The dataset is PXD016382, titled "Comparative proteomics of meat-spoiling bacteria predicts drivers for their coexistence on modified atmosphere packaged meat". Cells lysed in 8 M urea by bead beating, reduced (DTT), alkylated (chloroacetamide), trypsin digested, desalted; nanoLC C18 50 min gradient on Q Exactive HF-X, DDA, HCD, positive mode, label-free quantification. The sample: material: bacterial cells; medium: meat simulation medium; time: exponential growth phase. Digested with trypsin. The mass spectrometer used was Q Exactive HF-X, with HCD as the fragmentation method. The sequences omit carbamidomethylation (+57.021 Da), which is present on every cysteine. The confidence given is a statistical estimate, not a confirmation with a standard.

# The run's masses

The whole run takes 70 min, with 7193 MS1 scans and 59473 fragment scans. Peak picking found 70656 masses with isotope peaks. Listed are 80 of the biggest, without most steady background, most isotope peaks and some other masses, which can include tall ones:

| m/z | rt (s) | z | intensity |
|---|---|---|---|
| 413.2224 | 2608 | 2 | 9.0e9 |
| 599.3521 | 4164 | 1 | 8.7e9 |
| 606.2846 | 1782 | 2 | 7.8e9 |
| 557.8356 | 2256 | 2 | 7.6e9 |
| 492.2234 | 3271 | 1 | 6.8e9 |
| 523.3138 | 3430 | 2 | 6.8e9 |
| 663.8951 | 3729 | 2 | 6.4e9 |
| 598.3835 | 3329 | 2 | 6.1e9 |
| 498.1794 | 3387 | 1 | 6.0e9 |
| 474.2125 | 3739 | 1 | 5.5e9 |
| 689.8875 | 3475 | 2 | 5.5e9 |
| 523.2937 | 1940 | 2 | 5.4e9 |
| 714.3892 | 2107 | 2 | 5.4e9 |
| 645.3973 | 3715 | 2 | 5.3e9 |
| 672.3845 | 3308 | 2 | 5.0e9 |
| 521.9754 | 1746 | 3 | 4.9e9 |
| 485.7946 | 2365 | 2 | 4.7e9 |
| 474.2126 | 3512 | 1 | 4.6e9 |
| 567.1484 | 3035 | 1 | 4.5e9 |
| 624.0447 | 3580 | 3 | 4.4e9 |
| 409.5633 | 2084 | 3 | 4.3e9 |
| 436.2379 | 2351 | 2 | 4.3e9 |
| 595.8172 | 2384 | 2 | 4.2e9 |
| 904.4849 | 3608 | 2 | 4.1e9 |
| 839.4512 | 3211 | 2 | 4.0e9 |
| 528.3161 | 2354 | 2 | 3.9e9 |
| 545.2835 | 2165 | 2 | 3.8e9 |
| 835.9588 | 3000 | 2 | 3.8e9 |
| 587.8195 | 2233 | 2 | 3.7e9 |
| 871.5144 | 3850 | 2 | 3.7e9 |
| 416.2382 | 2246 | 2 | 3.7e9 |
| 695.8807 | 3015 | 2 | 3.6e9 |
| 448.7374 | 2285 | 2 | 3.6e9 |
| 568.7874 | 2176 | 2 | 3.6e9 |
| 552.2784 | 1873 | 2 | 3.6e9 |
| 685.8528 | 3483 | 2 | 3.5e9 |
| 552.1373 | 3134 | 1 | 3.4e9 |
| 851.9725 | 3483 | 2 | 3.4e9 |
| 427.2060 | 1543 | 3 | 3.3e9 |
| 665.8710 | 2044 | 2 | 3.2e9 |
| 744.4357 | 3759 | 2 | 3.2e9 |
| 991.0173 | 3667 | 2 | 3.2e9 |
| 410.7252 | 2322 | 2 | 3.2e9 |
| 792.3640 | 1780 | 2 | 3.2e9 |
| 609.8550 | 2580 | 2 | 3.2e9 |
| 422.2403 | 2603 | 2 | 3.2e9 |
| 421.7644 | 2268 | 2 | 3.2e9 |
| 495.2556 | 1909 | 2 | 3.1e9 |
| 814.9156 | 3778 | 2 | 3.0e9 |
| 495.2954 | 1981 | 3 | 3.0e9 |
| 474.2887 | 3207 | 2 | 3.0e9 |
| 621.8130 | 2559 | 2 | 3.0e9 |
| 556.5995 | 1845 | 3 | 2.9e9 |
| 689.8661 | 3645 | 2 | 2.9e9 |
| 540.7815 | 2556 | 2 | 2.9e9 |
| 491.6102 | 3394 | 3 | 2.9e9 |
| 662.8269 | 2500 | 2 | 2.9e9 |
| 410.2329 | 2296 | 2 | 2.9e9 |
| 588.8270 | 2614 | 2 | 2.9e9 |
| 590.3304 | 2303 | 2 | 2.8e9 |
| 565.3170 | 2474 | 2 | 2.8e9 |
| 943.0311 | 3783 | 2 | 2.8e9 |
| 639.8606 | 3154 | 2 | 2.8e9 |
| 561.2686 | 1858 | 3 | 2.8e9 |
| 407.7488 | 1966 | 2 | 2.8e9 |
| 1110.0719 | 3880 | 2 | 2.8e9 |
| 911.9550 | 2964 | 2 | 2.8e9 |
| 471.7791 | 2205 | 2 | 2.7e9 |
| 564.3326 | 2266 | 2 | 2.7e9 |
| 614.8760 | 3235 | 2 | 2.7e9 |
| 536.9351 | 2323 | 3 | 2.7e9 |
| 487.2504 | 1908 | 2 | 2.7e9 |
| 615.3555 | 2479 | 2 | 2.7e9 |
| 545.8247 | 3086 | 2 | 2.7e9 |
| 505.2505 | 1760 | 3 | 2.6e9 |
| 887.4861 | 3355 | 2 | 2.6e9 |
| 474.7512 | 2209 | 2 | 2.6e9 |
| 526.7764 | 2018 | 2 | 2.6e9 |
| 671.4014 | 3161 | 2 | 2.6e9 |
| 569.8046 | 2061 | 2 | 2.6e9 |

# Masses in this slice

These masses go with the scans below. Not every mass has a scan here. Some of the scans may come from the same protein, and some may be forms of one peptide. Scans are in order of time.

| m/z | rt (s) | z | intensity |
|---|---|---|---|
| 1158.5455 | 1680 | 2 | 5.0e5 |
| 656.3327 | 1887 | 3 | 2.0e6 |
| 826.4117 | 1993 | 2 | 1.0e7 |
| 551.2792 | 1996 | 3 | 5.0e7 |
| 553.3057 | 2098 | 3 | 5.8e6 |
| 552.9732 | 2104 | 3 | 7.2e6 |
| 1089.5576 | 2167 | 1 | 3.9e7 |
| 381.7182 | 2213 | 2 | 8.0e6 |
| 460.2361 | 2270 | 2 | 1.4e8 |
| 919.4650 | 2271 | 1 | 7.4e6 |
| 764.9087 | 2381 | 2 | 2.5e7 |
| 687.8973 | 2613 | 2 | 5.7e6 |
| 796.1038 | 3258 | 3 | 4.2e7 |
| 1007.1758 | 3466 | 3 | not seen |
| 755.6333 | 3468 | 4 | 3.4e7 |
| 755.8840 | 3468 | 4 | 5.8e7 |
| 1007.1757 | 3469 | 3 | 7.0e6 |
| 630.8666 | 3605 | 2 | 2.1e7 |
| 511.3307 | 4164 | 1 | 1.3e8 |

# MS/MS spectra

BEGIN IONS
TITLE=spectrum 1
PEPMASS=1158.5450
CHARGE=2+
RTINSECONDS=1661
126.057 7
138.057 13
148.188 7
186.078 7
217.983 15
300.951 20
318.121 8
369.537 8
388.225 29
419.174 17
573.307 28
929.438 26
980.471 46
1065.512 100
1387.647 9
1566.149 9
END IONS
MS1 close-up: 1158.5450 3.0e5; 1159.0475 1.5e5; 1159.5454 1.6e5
Proposed peptides: not identified

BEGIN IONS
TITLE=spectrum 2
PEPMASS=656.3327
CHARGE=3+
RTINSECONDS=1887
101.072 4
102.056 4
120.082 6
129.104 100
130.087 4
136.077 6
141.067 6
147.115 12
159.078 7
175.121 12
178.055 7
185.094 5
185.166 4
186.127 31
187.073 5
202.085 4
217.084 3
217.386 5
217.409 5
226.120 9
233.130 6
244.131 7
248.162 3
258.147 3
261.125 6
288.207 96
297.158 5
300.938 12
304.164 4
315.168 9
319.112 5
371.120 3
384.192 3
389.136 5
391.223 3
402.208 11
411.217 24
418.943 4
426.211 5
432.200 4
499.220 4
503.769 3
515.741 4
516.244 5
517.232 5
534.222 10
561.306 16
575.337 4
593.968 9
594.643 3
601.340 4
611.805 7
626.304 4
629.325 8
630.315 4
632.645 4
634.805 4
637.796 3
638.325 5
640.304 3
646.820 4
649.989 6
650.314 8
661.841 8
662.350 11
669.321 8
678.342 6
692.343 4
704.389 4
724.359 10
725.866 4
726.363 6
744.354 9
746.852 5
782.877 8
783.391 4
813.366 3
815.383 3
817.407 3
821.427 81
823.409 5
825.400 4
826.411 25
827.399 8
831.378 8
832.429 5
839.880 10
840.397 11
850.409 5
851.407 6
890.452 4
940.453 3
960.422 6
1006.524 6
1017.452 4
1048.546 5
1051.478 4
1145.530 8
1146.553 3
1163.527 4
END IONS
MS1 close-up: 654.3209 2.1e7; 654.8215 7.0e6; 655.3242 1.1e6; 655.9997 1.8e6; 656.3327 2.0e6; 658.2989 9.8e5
Proposed peptides:
  ADKSNIDSEGKPYTGDIR picked at isotope +1 | 99%
Source protein: Lipid A core - O-antigen ligase and related enzymes (CKN69_00250, A0A2R7ZXR3)
Interpreted peaks: 102.056: E immonium, 136.077: Y immonium, 159.078: a2, 175.121: y1, 187.073: b2, 202.085: internal SN, 217.084: internal SE, 233.130: internal PY-CO, 244.131: internal DK, 261.125: internal PY, 288.207: y2, 297.158: b3-H2O, 315.168: b3, 384.192: b4-H2O, 402.208: y7-H2O(2+), 411.217: y7(2+), 499.220: b5-NH3, 503.769: y9(2+), 516.244: b5, 534.222: internal PYTGD, 561.306: y5, 593.968: y16(3+), 611.805: y11(2+), 629.325: b6, 649.989: prec-H2O(3+), 650.314: prec-NH3(3+), 669.321: y12(2+), 724.359: y6, 725.866: y13(2+), 726.363: y13(2+) iso1, 744.354: b7, 782.877: y14(2+), 813.366: b8-H2O, 817.407: y15-H2O(2+), 821.427: y7, 826.411: y15(2+), 831.378: b8, 839.880: b16(2+), 890.452: y16(2+), 960.422: b9, 1006.524: y9, 1017.452: b10, 1145.530: b11

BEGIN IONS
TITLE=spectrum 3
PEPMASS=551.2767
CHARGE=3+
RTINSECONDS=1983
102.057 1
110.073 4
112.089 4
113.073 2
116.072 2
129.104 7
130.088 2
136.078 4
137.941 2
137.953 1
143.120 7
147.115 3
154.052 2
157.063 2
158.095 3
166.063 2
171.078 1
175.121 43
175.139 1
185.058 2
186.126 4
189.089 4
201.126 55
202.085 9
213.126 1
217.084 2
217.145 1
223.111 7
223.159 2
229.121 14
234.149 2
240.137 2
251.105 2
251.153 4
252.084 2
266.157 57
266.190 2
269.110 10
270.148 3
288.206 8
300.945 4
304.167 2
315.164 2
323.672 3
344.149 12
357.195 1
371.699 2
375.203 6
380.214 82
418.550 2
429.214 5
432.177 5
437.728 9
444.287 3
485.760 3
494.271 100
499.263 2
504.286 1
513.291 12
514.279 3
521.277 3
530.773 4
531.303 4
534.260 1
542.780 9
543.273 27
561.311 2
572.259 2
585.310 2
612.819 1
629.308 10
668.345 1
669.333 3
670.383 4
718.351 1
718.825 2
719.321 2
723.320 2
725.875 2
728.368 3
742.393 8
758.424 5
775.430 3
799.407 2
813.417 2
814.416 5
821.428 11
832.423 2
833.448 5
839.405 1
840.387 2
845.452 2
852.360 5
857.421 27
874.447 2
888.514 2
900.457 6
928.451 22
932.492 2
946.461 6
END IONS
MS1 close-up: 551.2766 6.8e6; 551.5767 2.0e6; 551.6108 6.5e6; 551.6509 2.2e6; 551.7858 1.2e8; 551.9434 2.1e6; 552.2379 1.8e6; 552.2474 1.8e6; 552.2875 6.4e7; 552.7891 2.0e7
Proposed peptides:
  SNIDSEGKPYTGDIR | 90%
Source protein: Lipid A core - O-antigen ligase and related enzymes (CKN69_00250, A0A2R7ZXR3)
Interpreted peaks: 102.057: E immonium, 112.089: R-NH3 immonium, 136.078: Y immonium, 158.095: y1-NH3, 175.121: y1, 185.058: b2-NH3, 202.085: b2, 288.206: y2, 561.311: y5, 669.333: y12(2+), 725.875: y13(2+), 821.428: y7, 900.457: a9, 928.451: b9, 932.492: y8-NH3
Probably mixed in: DIDLDRAER (2+, m/z 551.78): 229.121: b2, 304.167: y2, 344.149: b3, 375.203: y3, 728.368: b6, 799.407: b7, 874.447: y7

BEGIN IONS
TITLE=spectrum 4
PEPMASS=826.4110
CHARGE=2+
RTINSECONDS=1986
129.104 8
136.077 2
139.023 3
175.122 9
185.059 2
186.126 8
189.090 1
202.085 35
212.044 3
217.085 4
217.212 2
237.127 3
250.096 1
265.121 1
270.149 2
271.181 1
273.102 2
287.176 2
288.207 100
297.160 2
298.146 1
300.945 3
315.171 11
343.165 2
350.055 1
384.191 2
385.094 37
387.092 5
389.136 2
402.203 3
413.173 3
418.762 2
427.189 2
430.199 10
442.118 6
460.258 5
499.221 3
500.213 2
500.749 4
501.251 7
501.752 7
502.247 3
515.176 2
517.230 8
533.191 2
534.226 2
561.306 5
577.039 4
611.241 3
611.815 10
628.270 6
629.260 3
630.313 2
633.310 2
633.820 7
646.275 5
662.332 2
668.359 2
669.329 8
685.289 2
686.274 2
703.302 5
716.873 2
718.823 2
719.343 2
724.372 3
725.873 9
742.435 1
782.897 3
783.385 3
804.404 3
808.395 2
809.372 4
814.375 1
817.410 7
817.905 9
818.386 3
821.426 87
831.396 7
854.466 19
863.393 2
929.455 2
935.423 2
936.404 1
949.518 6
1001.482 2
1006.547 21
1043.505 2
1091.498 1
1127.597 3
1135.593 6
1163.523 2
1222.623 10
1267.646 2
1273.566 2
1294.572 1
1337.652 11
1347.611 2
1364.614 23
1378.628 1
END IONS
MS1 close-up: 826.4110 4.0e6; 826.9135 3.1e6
Same neutral mass as scan 3, at another charge and at about the same time. Recurring here: scan 3's b2, y1, y2, y5, y7, y12(2+) and y13(2+).
Proposed peptides:
  SNIDSEGKPYTGDIR | 99%
Source protein: Lipid A core - O-antigen ligase and related enzymes (CKN69_00250, A0A2R7ZXR3)
Interpreted peaks: 136.077: Y immonium, 175.122: y1, 185.059: b2-NH3, 186.126: internal GK, 189.090: internal SE-CO, 202.085: b2, 217.085: internal SE, 237.127: internal YT-CO, 265.121: internal YT, 271.181: y2-NH3, 287.176: a3, 288.207: y2, 297.160: b3-H2O, 298.146: b3-NH3, 315.171: b3, 343.165: internal NID, 389.136: internal DSEG, 402.203: a4, 413.173: b4-NH3, 430.199: b4, 460.258: y4, 499.221: b5-H2O, 517.230: b5, 534.226: internal PYTGD, 561.306: y5, 611.815: y11(2+), 628.270: b6-H2O, 646.275: b6, 669.329: y12(2+), 685.289: b7-H2O, 686.274: b7-NH3, 703.302: b7, 716.873: y13-H2O(2+), 724.372: y6, 725.873: y13(2+), 782.897: y14(2+), 804.404: y7-NH3, 814.375: b8-NH3, 817.410: prec-H2O(2+), 817.905: prec-NH3(2+), 821.426: y7, 831.396: b8, 949.518: y8, 1006.547: y9, 1135.593: y10, 1222.623: y11, 1337.652: y12, 1364.614: b13

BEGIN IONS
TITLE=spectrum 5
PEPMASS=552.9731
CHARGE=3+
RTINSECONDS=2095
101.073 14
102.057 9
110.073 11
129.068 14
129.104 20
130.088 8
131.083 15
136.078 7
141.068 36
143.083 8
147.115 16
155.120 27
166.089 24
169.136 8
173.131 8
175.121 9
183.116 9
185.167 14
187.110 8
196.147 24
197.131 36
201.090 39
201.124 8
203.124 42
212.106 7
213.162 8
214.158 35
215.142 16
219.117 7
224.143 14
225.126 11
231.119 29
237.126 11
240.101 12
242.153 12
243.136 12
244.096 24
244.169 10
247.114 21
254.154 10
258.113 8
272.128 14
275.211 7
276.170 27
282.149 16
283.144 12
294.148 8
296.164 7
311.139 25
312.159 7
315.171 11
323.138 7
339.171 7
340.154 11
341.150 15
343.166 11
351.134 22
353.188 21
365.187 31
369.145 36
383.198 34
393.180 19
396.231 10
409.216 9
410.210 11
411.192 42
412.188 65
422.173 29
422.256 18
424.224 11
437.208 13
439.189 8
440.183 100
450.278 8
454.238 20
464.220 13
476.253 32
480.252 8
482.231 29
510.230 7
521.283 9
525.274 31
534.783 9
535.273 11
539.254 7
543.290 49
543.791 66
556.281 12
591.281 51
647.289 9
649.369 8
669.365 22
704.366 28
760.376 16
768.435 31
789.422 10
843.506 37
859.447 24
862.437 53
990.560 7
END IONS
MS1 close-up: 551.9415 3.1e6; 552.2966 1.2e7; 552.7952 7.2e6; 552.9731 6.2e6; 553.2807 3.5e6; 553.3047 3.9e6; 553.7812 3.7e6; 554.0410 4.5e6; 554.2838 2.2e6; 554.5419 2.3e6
Proposed peptides:
  AGDVQTEIPQTEIKK | 70%
  another sequence or form | 30%
Source protein: Lipid A core - O-antigen ligase and related enzymes (CKN69_00250, A0A2R7ZXR3), if the peptide is right
Interpreted peaks: 101.073: a2, 102.057: E immonium, 129.068: b2, 129.104: y1-H2O, 130.088: y1-NH3, 147.115: y1, 244.096: b3, 275.211: y2, 315.171: a4, 343.166: b4, 422.256: y7(2+), 649.369: y11-NH3(2+), 843.506: y7
Probably mixed in: QLGTLDAETR (2+, m/z 552.30): 175.121: y1, 242.153: b2, 276.170: y2, 476.253: y4, 591.281: y5, 704.366: y6, 862.437: y8

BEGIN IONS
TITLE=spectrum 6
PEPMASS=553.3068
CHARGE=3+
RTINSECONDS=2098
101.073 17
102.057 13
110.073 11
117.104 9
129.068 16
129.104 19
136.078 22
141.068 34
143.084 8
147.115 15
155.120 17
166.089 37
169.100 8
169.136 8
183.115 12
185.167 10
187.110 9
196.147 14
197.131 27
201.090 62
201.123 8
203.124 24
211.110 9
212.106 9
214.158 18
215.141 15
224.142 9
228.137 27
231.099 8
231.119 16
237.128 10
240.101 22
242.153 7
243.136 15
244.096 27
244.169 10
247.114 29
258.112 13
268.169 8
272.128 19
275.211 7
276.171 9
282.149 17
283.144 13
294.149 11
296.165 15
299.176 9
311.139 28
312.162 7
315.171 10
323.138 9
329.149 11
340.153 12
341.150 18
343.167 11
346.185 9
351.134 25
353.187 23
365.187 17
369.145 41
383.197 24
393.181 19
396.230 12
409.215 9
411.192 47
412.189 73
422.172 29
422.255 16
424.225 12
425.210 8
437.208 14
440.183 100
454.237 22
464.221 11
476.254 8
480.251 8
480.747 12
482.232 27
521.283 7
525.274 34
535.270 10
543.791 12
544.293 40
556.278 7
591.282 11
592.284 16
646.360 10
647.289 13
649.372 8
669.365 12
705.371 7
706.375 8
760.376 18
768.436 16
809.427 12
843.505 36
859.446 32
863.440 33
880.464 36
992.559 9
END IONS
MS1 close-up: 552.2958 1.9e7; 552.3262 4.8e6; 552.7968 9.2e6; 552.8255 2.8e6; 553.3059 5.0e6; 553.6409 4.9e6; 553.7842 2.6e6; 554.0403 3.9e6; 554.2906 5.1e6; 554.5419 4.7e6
Proposed peptides:
  AGDVQTEIPQTEIKK picked at isotope +1 | 70%
  another sequence or form | 30%
Source protein: Lipid A core - O-antigen ligase and related enzymes (CKN69_00250, A0A2R7ZXR3), if the peptide is right
Interpreted peaks: 101.073: a2, 102.057: E immonium, 129.068: b2, 129.104: y1-H2O, 147.115: y1, 244.096: b3, 275.211: y2, 315.171: a4, 343.167: b4, 422.255: y7(2+), 843.505: y7

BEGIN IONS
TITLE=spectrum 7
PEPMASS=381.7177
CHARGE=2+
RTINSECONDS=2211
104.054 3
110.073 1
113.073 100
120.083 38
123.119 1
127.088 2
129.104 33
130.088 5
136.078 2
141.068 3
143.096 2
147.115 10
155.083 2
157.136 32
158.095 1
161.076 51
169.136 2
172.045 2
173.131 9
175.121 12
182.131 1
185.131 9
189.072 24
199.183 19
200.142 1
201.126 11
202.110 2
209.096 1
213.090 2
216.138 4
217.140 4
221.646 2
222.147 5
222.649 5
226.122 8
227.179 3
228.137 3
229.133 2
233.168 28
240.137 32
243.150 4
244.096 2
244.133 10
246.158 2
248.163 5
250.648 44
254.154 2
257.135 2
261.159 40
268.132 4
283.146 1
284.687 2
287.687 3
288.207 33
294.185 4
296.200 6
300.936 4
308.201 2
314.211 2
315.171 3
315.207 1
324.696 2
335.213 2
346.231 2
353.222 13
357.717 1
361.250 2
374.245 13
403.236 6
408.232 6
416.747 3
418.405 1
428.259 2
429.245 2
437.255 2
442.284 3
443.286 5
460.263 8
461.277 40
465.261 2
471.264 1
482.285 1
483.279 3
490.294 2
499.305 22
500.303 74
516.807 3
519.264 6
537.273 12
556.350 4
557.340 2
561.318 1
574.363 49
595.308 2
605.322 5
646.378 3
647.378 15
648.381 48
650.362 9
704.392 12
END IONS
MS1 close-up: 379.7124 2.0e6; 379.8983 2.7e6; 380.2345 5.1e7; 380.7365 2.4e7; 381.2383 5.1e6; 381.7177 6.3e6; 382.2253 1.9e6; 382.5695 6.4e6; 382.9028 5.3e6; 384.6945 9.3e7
Proposed peptides:
  GMLSINK | 99%
Source protein: Cytochrome ubiquinol oxidase subunit I (CKN69_00725, A0A2R7ZY98)
Interpreted peaks: 104.054: M immonium, 129.104: y1-H2O, 130.088: y1-NH3, 147.115: y1, 161.076: a2, 189.072: b2, 243.150: y2-H2O, 244.133: y2-NH3, 261.159: y2, 287.687: y5(2+), 315.171: internal SIN, 374.245: y3, 428.259: internal LSIN, 461.277: y4, 556.350: y5-H2O, 557.340: y5-NH3, 574.363: y5
Probably mixed in: LLSKVDELTK (3+, m/z 382.57): 227.179: b2, 248.163: y2, 314.211: b3, 361.250: y3, 490.294: y4, 605.322: y5, 704.392: y6

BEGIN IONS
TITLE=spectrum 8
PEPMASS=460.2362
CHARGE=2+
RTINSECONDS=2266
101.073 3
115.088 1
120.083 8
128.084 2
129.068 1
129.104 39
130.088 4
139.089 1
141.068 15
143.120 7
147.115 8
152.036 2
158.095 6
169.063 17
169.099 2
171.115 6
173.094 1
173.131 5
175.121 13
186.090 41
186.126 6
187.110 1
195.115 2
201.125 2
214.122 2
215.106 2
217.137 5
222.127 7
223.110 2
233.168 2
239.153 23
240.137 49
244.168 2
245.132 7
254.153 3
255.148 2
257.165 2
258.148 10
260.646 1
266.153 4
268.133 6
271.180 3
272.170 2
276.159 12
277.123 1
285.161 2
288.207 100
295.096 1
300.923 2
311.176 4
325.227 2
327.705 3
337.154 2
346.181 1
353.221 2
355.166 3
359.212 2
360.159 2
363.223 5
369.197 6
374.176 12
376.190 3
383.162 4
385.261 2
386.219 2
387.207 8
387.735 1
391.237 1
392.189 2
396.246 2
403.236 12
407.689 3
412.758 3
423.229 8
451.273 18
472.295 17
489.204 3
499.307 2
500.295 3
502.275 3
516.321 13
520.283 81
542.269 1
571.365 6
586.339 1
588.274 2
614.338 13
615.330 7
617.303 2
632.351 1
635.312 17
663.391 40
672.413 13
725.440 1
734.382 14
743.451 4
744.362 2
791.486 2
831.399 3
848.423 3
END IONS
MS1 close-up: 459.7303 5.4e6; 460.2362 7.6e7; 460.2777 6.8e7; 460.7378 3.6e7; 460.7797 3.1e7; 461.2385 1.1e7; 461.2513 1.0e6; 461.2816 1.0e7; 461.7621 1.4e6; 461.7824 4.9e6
Proposed peptides:
  ANVDPFEK | 99%
Source protein: Cytochrome ubiquinol oxidase subunit I (CKN69_00725, A0A2R7ZY98)
Interpreted peaks: 120.083: F immonium, 129.104: y1-H2O, 130.088: y1-NH3, 147.115: y1, 158.095: a2, 169.063: b2-NH3, 186.090: b2, 257.165: a3, 258.148: y2-H2O, 260.646: y4(2+), 268.133: b3-NH3, 276.159: y2, 285.161: b3, 360.159: internal DPF, 374.176: internal PFE, 383.162: b4-NH3, 423.229: y3, 489.204: internal DPFE, 502.275: y4-H2O, 520.283: y4, 617.303: y5-H2O, 635.312: y5, 734.382: y6, 831.399: y7-NH3, 848.423: y7
Probably mixed in: QKFLDIR (2+, m/z 460.28): 175.121: y1, 288.207: y2, 403.236: y3, 516.321: y4, 632.351: b5, 663.391: y5, 791.486: y6

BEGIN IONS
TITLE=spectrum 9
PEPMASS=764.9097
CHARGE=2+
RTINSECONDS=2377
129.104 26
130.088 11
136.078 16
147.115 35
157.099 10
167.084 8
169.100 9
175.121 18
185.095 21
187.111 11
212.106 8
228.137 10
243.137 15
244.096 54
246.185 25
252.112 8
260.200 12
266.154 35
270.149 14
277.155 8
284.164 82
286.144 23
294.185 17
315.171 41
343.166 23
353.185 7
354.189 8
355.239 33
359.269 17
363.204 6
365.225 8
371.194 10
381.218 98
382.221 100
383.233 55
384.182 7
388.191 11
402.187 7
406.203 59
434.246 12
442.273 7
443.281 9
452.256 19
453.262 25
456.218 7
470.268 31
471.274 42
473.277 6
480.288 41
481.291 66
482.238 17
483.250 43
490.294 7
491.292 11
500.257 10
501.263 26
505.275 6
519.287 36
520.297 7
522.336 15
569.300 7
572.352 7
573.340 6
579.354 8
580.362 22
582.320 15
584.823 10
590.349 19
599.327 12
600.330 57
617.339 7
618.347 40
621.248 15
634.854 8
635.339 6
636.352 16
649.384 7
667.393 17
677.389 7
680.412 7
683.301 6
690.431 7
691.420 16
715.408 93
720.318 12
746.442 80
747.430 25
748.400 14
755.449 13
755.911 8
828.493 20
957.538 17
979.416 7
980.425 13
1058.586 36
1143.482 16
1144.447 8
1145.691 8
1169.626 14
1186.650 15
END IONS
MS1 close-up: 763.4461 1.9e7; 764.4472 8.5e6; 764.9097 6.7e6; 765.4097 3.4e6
Proposed peptides:
  AGDVQTEIPQTEIK | 99%
Source protein: Lipid A core - O-antigen ligase and related enzymes (CKN69_00250, A0A2R7ZXR3)
Interpreted peaks: 129.104: y1-H2O, 130.088: y1-NH3, 147.115: y1, 244.096: b3, 260.200: y2, 315.171: a4, 343.166: b4, 456.218: internal PQTE, 470.268: y8-H2O(2+), 490.294: y4, 569.300: internal PQTEI, 584.823: y10-H2O(2+), 634.854: y11-NH3(2+), 715.408: y6, 828.493: y7, 957.538: y8, 1058.586: y9, 1169.626: y10-NH3, 1186.650: y10
Probably mixed in: VGEVYCVVGCGGDR (2+, m/z 763.85): 157.099: b2, 175.121: y1, 286.144: b3, 621.248: y6, 720.318: y7, 979.416: y9

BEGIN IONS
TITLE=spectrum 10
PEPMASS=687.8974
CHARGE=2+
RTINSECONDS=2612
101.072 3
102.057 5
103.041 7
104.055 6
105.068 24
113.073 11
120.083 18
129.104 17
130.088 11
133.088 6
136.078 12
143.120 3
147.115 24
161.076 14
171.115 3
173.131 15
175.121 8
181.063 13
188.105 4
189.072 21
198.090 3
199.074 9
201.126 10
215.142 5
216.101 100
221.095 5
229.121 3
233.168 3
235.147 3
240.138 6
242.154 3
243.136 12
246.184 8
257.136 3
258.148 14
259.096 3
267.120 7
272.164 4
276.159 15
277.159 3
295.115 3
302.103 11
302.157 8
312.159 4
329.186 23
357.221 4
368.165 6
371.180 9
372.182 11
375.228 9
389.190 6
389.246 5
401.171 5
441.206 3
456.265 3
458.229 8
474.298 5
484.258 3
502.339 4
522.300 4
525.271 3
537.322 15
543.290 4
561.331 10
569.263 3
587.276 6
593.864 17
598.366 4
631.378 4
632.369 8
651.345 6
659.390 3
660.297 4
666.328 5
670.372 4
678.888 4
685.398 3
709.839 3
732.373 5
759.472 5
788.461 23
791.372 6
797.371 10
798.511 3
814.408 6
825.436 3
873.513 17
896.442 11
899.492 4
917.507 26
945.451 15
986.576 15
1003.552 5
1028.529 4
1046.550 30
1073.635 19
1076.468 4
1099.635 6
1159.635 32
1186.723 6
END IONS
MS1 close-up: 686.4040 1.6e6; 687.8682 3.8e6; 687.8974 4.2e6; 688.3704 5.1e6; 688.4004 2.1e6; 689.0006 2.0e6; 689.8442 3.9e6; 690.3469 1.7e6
Against scan 7, this peptide measures about 612.36 Da heavier. Shared peaks include scan 7's b2 and y1. Shifted by that mass, divided by the ion's charge: that scan's y2 to 873.513 (y7 here), y4 to 1073.635 (y9 here), y5 to 1186.723 (y10 here), y5(2+) to 593.864 (y10(2+) here).
Proposed peptides:
  GMLSINKELIEK | 99%
Source protein: Cytochrome ubiquinol oxidase subunit I (CKN69_00725, A0A2R7ZY98)
Interpreted peaks: 102.057: E immonium, 104.055: M immonium, 129.104: y1-H2O, 130.088: y1-NH3, 147.115: y1, 161.076: a2, 189.072: b2, 258.148: y2-H2O, 276.159: y2, 302.157: b3, 371.180: b4-H2O, 389.190: b4, 389.246: y3, 537.322: y9(2+), 593.864: y10(2+), 631.378: y5, 659.390: y11(2+), 678.888: prec-H2O(2+), 759.472: y6, 873.513: y7, 1073.635: y9, 1099.635: b10, 1186.723: y10

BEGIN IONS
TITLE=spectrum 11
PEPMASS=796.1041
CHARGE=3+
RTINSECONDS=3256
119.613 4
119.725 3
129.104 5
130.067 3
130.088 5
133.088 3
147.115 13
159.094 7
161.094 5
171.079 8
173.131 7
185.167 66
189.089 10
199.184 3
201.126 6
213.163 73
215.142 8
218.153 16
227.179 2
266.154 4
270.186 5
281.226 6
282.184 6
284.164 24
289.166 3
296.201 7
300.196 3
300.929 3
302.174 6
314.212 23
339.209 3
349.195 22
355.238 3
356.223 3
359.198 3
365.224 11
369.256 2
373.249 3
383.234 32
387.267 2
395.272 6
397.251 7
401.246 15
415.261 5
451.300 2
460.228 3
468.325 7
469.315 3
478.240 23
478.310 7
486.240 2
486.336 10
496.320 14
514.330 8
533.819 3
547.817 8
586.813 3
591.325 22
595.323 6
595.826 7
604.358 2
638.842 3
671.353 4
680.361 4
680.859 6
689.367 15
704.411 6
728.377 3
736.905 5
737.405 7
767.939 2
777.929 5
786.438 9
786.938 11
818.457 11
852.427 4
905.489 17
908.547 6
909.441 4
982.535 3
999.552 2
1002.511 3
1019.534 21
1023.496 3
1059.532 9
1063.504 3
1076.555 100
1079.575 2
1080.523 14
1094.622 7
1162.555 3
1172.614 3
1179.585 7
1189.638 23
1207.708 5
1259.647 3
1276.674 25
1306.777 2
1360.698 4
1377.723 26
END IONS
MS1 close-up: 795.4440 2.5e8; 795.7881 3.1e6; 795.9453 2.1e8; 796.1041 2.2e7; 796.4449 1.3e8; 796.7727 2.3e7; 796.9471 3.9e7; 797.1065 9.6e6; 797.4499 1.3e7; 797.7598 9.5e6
Proposed peptides:
  ILNSRPINWLVGNGYGTEIGGR | 90%
Source protein: Lipid A core - O-antigen ligase and related enzymes (CKN69_00250, A0A2R7ZXR3)
Interpreted peaks: 159.094: W immonium, 199.184: a2, 227.179: b2, 266.154: y5(2+), 289.166: y3, 547.817: b9(2+), 604.358: b10(2+), 671.353: y7-H2O, 689.367: y7, 767.939: b14(2+), 852.427: y8, 908.547: b8, 909.441: y9, 1023.496: y10, 1063.504: y11-NH3, 1080.523: y11, 1094.622: b9, 1162.555: y12-NH3, 1179.585: y12, 1207.708: b10, 1306.777: b11

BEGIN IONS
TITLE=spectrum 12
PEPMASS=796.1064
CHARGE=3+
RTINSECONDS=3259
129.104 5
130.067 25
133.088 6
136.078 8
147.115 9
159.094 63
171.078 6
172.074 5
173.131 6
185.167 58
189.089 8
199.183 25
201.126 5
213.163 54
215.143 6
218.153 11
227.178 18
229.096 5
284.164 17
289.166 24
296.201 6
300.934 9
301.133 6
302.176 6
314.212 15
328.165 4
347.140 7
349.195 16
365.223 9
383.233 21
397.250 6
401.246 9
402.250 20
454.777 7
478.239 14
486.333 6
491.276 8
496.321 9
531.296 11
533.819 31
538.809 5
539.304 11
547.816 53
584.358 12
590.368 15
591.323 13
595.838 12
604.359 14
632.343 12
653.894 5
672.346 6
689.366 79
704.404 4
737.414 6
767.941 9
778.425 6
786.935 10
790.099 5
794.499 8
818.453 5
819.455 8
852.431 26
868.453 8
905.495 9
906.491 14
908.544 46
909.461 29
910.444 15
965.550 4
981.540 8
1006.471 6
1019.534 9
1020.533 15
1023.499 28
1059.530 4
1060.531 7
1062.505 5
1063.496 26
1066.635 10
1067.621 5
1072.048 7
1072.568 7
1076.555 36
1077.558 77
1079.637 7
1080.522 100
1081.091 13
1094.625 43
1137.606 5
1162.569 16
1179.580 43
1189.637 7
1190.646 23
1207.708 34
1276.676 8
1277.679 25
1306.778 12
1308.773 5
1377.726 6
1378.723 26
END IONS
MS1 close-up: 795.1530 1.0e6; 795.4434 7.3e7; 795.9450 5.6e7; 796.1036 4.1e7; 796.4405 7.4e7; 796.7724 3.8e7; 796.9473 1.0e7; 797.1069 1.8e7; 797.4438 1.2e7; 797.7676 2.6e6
The same precursor as scan 11 and at about the same time. Shared peaks include that scan's b11, b14(2+), y3, y7, y8, y9, y10 and y11.
Proposed peptides:
  ILNSRPINWLVGNGYGTEIGGR | 99%
Source protein: Lipid A core - O-antigen ligase and related enzymes (CKN69_00250, A0A2R7ZXR3)
Interpreted peaks: 136.078: Y immonium, 159.094: W immonium, 172.074: internal GN, 185.167: internal LV-CO, 199.183: a2, 213.163: internal LV, 227.178: b2, 229.096: internal GNG, 289.166: y3, 301.133: internal NW, 328.165: internal VGNG, 402.250: y4, 454.777: b8(2+), 531.296: y5, 538.809: b9-H2O(2+), 539.304: b9-NH3(2+), 547.816: b9(2+), 584.358: b5, 604.359: b10(2+), 632.343: y6, 653.894: b11(2+), 672.346: y7-NH3, 689.366: y7, 767.941: b14(2+), 790.099: prec-H2O(3+), 794.499: b7, 852.431: y8, 908.544: b8, 909.461: y9, 1006.471: y10-NH3, 1023.499: y10, 1062.505: y11-H2O, 1063.496: y11-NH3, 1066.635: a9, 1072.048: y20-NH3(2+), 1080.522: y11, 1094.625: b9, 1162.569: y12-NH3, 1207.708: b10, 1306.778: b11

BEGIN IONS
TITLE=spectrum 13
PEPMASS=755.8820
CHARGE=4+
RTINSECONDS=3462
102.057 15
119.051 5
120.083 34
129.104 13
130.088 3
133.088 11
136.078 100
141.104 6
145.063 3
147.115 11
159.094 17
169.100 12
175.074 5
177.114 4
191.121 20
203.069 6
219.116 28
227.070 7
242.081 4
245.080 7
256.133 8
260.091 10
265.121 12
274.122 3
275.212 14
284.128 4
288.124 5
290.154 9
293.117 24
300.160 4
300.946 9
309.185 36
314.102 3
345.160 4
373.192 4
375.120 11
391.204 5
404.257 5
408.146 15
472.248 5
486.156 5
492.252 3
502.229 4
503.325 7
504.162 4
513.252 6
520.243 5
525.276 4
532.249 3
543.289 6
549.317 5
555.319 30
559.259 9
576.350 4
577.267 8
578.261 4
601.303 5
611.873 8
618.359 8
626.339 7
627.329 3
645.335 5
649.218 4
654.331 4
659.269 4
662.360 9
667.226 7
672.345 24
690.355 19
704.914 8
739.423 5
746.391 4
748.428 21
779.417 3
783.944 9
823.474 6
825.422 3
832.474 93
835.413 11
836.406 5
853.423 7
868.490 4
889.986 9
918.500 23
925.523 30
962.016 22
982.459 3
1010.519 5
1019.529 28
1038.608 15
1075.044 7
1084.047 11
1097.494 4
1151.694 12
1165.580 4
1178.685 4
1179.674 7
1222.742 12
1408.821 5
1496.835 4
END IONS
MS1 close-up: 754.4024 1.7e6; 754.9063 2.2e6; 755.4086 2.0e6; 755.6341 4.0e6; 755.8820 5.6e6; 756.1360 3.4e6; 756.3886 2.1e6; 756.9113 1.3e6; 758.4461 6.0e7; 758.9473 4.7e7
Proposed peptides:
  FAATEGLYEDSGDPASWALLGIHDVEKK picked at isotope +1 | 99%
Source protein: Cytochrome ubiquinol oxidase subunit I (CKN69_00725, A0A2R7ZY98)
Interpreted peaks: 102.057: E immonium, 120.083: F immonium, 129.104: y1-H2O, 130.088: y1-NH3, 136.078: Y immonium, 141.104: internal PA-CO, 145.063: internal SG, 147.115: y1, 159.094: W immonium, 169.100: internal PA, 175.074: internal DS-CO, 191.121: a2, 203.069: internal DS, 219.116: b2, 227.070: internal ED-H2O, 242.081: internal DSG-H2O, 245.080: internal ED, 256.133: internal PAS, 260.091: internal DSG, 265.121: internal YE-CO, 274.122: internal SW, 275.212: y2, 284.128: internal DPA, 288.124: internal TEG, 290.154: b3, 293.117: internal YE, 300.160: internal EGL, 345.160: internal ASW, 373.192: b4-H2O, 375.120: internal DSGD, 391.204: b4, 404.257: y3, 408.146: internal YED, 472.248: internal DVEK, 492.252: a5, 503.325: y4, 513.252: internal PASWA, 520.243: b5, 555.319: y15(3+), 559.259: b6-H2O, 576.350: y10(2+), 577.267: b6, 611.873: y11(2+), 618.359: y5, 626.339: internal PASWAL, 662.360: a7, 672.345: b7-H2O, 690.355: b7, 704.914: y12(2+), 739.423: y13-H2O(2+), 748.428: y13(2+), 783.944: y14(2+), 823.474: y15-H2O(2+), 825.422: a8, 832.474: y15(2+), 835.413: b8-H2O, 853.423: b8, 889.986: y16(2+), 918.500: y17(2+), 925.523: y8, 962.016: y18(2+), 982.459: b9, 1010.519: y19-H2O(2+), 1019.529: y19(2+), 1038.608: y9, 1075.044: y20-H2O(2+), 1084.047: y20(2+), 1097.494: b10, 1151.694: y10, 1165.580: y21(2+), 1222.742: y11, 1408.821: y12

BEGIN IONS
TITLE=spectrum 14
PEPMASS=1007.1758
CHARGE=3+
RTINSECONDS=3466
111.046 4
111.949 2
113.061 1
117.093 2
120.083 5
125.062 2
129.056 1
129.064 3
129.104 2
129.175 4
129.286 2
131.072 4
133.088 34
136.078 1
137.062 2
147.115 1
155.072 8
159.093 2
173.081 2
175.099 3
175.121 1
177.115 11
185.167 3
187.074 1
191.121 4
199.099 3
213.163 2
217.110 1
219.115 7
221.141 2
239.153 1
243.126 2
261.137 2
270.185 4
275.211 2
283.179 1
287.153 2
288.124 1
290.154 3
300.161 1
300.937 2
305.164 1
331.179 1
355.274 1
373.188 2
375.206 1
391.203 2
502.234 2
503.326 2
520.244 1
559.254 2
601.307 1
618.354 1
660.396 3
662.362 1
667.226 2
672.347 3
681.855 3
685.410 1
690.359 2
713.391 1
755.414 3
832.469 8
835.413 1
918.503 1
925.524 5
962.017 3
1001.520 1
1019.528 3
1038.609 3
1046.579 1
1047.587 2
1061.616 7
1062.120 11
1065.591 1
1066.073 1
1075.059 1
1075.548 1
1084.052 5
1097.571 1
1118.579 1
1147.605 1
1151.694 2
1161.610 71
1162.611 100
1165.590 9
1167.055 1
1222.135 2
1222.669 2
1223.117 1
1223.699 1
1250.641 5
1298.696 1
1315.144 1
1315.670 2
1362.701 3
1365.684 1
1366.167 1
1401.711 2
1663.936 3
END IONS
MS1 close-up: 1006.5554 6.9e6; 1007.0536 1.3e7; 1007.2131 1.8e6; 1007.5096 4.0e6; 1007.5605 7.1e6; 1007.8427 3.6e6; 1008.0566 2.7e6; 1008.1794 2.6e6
Proposed peptides:
  FAATEGLYEDSGDPASWALLGIHDVEKK | 99%
Source protein: Cytochrome ubiquinol oxidase subunit I (CKN69_00725, A0A2R7ZY98)
Interpreted peaks: 120.083: F immonium, 129.104: y1-H2O, 136.078: Y immonium, 147.115: y1, 159.093: W immonium, 191.121: a2, 219.115: b2, 275.211: y2, 288.124: internal TEG, 290.154: b3, 300.161: internal EGL, 373.188: b4-H2O, 391.203: b4, 502.234: b5-H2O, 503.326: y4, 520.244: b5, 559.254: b6-H2O, 618.354: y5, 662.362: a7, 672.347: b7-H2O, 690.359: b7, 755.414: y6, 832.469: y15(2+), 835.413: b8-H2O, 918.503: y17(2+), 925.524: y8, 962.017: y18(2+), 1019.528: y19(2+), 1038.609: y9, 1075.059: y20-H2O(2+), 1075.548: y20-NH3(2+), 1084.052: y20(2+), 1151.694: y10, 1165.590: y21(2+), 1222.135: y22(2+), 1250.641: y23(2+), 1365.684: y25(2+), 1663.936: y15

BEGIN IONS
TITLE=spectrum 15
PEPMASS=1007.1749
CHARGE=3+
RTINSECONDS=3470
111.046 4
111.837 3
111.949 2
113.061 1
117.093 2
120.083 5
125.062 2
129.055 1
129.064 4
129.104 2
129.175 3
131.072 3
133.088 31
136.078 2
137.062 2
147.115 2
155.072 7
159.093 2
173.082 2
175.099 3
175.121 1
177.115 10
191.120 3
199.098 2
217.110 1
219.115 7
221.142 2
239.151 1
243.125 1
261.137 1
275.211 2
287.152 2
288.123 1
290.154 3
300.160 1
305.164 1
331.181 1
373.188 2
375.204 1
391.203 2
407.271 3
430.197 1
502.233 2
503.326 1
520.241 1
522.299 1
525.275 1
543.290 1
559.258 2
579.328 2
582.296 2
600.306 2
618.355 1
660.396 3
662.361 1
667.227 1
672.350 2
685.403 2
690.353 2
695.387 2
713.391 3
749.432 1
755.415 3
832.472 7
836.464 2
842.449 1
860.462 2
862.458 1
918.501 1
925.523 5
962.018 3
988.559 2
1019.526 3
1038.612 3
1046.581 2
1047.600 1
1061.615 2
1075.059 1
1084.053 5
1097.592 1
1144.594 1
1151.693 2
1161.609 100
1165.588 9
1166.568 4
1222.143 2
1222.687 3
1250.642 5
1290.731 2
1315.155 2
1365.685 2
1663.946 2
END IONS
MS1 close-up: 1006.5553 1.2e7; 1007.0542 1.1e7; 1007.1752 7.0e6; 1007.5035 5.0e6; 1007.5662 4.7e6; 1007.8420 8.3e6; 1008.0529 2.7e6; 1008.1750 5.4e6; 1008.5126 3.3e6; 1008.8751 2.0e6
Same precursor as scan 14 and at about the same time. The peaks in common include scan 14's y15(2+), y17(2+), y18(2+), y19(2+), y20(2+), y21(2+), y23(2+) and y25(2+).
Proposed peptides:
  FAATEGLYEDSGDPASWALLGIHDVEKK | 99%
Source protein: Cytochrome ubiquinol oxidase subunit I (CKN69_00725, A0A2R7ZY98)
Interpreted peaks: 120.083: F immonium, 129.104: y1-H2O, 136.078: Y immonium, 147.115: y1, 159.093: W immonium, 191.120: a2, 219.115: b2, 275.211: y2, 288.123: internal TEG, 290.154: b3, 300.160: internal EGL, 373.188: b4-H2O, 391.203: b4, 502.233: b5-H2O, 503.326: y4, 559.258: b6-H2O, 618.355: y5, 662.361: a7, 672.350: b7-H2O, 690.353: b7, 755.415: y6, 832.472: y15(2+), 918.501: y17(2+), 925.523: y8, 962.018: y18(2+), 1019.526: y19(2+), 1038.612: y9, 1084.053: y20(2+), 1151.693: y10, 1165.588: y21(2+), 1250.642: y23(2+), 1315.155: y24(2+), 1365.685: y25(2+), 1663.946: y15

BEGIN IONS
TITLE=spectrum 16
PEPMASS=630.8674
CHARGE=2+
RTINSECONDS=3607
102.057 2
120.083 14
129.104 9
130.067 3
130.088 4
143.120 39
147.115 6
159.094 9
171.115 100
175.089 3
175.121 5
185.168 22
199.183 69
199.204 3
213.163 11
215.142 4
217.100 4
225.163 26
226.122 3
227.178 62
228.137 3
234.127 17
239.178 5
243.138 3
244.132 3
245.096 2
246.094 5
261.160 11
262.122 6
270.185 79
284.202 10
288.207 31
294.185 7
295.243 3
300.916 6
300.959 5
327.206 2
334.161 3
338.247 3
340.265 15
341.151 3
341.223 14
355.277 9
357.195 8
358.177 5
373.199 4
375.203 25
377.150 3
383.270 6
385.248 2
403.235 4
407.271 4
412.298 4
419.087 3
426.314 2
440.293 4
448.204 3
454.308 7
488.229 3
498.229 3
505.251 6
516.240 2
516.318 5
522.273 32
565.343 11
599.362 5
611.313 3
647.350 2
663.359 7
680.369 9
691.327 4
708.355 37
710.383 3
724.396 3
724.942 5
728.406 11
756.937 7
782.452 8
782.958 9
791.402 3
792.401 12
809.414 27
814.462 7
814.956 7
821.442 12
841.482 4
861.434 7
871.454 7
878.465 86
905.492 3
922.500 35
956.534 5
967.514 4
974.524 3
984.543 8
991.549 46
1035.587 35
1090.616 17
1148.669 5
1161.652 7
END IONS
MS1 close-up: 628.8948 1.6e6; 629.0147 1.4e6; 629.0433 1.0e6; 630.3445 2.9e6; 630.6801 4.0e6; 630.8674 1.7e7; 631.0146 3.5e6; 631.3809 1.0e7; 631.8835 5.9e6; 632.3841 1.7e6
Proposed peptides:
  VAVLGLWFNNK | 99%
Source protein: Cytochrome ubiquinol oxidase subunit I (CKN69_00725, A0A2R7ZY98)
Interpreted peaks: 120.083: F immonium, 129.104: y1-H2O, 130.088: y1-NH3, 143.120: a2, 147.115: y1, 159.094: W immonium, 171.115: b2, 185.168: internal VL-CO, 213.163: internal VL, 234.127: internal FN-CO, 244.132: y2-NH3, 261.160: y2, 262.122: internal FN, 270.185: b3, 284.202: internal AVL, 334.161: internal WF, 341.223: internal AVLG, 355.277: a4, 357.195: y3-H2O, 358.177: y3-NH3, 375.203: y3, 383.270: b4, 412.298: a5, 440.293: b5, 448.204: internal WFN, 505.251: y4-NH3, 522.273: y4, 691.327: y5-NH3, 708.355: y5, 821.442: y6, 861.434: y7-NH3, 878.465: y7, 974.524: y8-NH3, 991.549: y8, 1090.616: y9, 1161.652: y10

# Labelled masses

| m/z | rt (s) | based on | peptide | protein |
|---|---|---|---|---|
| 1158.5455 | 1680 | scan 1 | unassigned | - |
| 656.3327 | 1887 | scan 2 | ADKSNIDSEGKPYTGDIR picked at isotope +1 | Lipid A core - O-antigen ligase and related enzymes (A0A2R7ZXR3) |
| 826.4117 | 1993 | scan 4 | SNIDSEGKPYTGDIR | Lipid A core - O-antigen ligase and related enzymes (A0A2R7ZXR3) |
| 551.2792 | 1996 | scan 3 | SNIDSEGKPYTGDIR | Lipid A core - O-antigen ligase and related enzymes (A0A2R7ZXR3) |
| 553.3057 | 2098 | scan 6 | AGDVQTEIPQTEIKK picked at isotope +1 (uncertain) | Lipid A core - O-antigen ligase and related enzymes (A0A2R7ZXR3), if the peptide is right |
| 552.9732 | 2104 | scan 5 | AGDVQTEIPQTEIKK (uncertain) | Lipid A core - O-antigen ligase and related enzymes (A0A2R7ZXR3), if the peptide is right |
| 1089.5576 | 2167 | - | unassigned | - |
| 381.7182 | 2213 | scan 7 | GMLSINK | Cytochrome ubiquinol oxidase subunit I (A0A2R7ZY98) |
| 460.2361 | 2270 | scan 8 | ANVDPFEK | Cytochrome ubiquinol oxidase subunit I (A0A2R7ZY98) |
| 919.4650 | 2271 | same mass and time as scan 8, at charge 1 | ANVDPFEK | Cytochrome ubiquinol oxidase subunit I (A0A2R7ZY98) |
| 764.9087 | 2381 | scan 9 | AGDVQTEIPQTEIK | Lipid A core - O-antigen ligase and related enzymes (A0A2R7ZXR3) |
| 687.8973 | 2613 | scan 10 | GMLSINKELIEK | Cytochrome ubiquinol oxidase subunit I (A0A2R7ZY98) |
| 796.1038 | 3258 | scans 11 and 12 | ILNSRPINWLVGNGYGTEIGGR | Lipid A core - O-antigen ligase and related enzymes (A0A2R7ZXR3) |
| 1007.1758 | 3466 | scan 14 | FAATEGLYEDSGDPASWALLGIHDVEKK | Cytochrome ubiquinol oxidase subunit I (A0A2R7ZY98) |
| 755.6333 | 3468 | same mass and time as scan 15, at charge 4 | FAATEGLYEDSGDPASWALLGIHDVEKK | Cytochrome ubiquinol oxidase subunit I (A0A2R7ZY98) |
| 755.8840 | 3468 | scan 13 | FAATEGLYEDSGDPASWALLGIHDVEKK picked at isotope +1 | Cytochrome ubiquinol oxidase subunit I (A0A2R7ZY98) |
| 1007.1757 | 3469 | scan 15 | FAATEGLYEDSGDPASWALLGIHDVEKK | Cytochrome ubiquinol oxidase subunit I (A0A2R7ZY98) |
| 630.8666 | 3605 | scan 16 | VAVLGLWFNNK | Cytochrome ubiquinol oxidase subunit I (A0A2R7ZY98) |
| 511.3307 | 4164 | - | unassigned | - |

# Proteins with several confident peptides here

- Scans 2, 3, 4, 9, 11 and 12: 4 peptides of Lipid A core - O-antigen ligase and related enzymes (CKN69_00250, A0A2R7ZXR3). These scans cover residues 294-307, 325-342 and 352-373 of its 470 residues. Scans 5 and 6 may belong here too.
- Scans 7, 8, 10, 13, 14, 15 and 16: 5 peptides of Cytochrome ubiquinol oxidase subunit I (CKN69_00725, A0A2R7ZY98). These scans cover residues 252-279, 305-316, 346-356 and 459-466 of its 472 residues.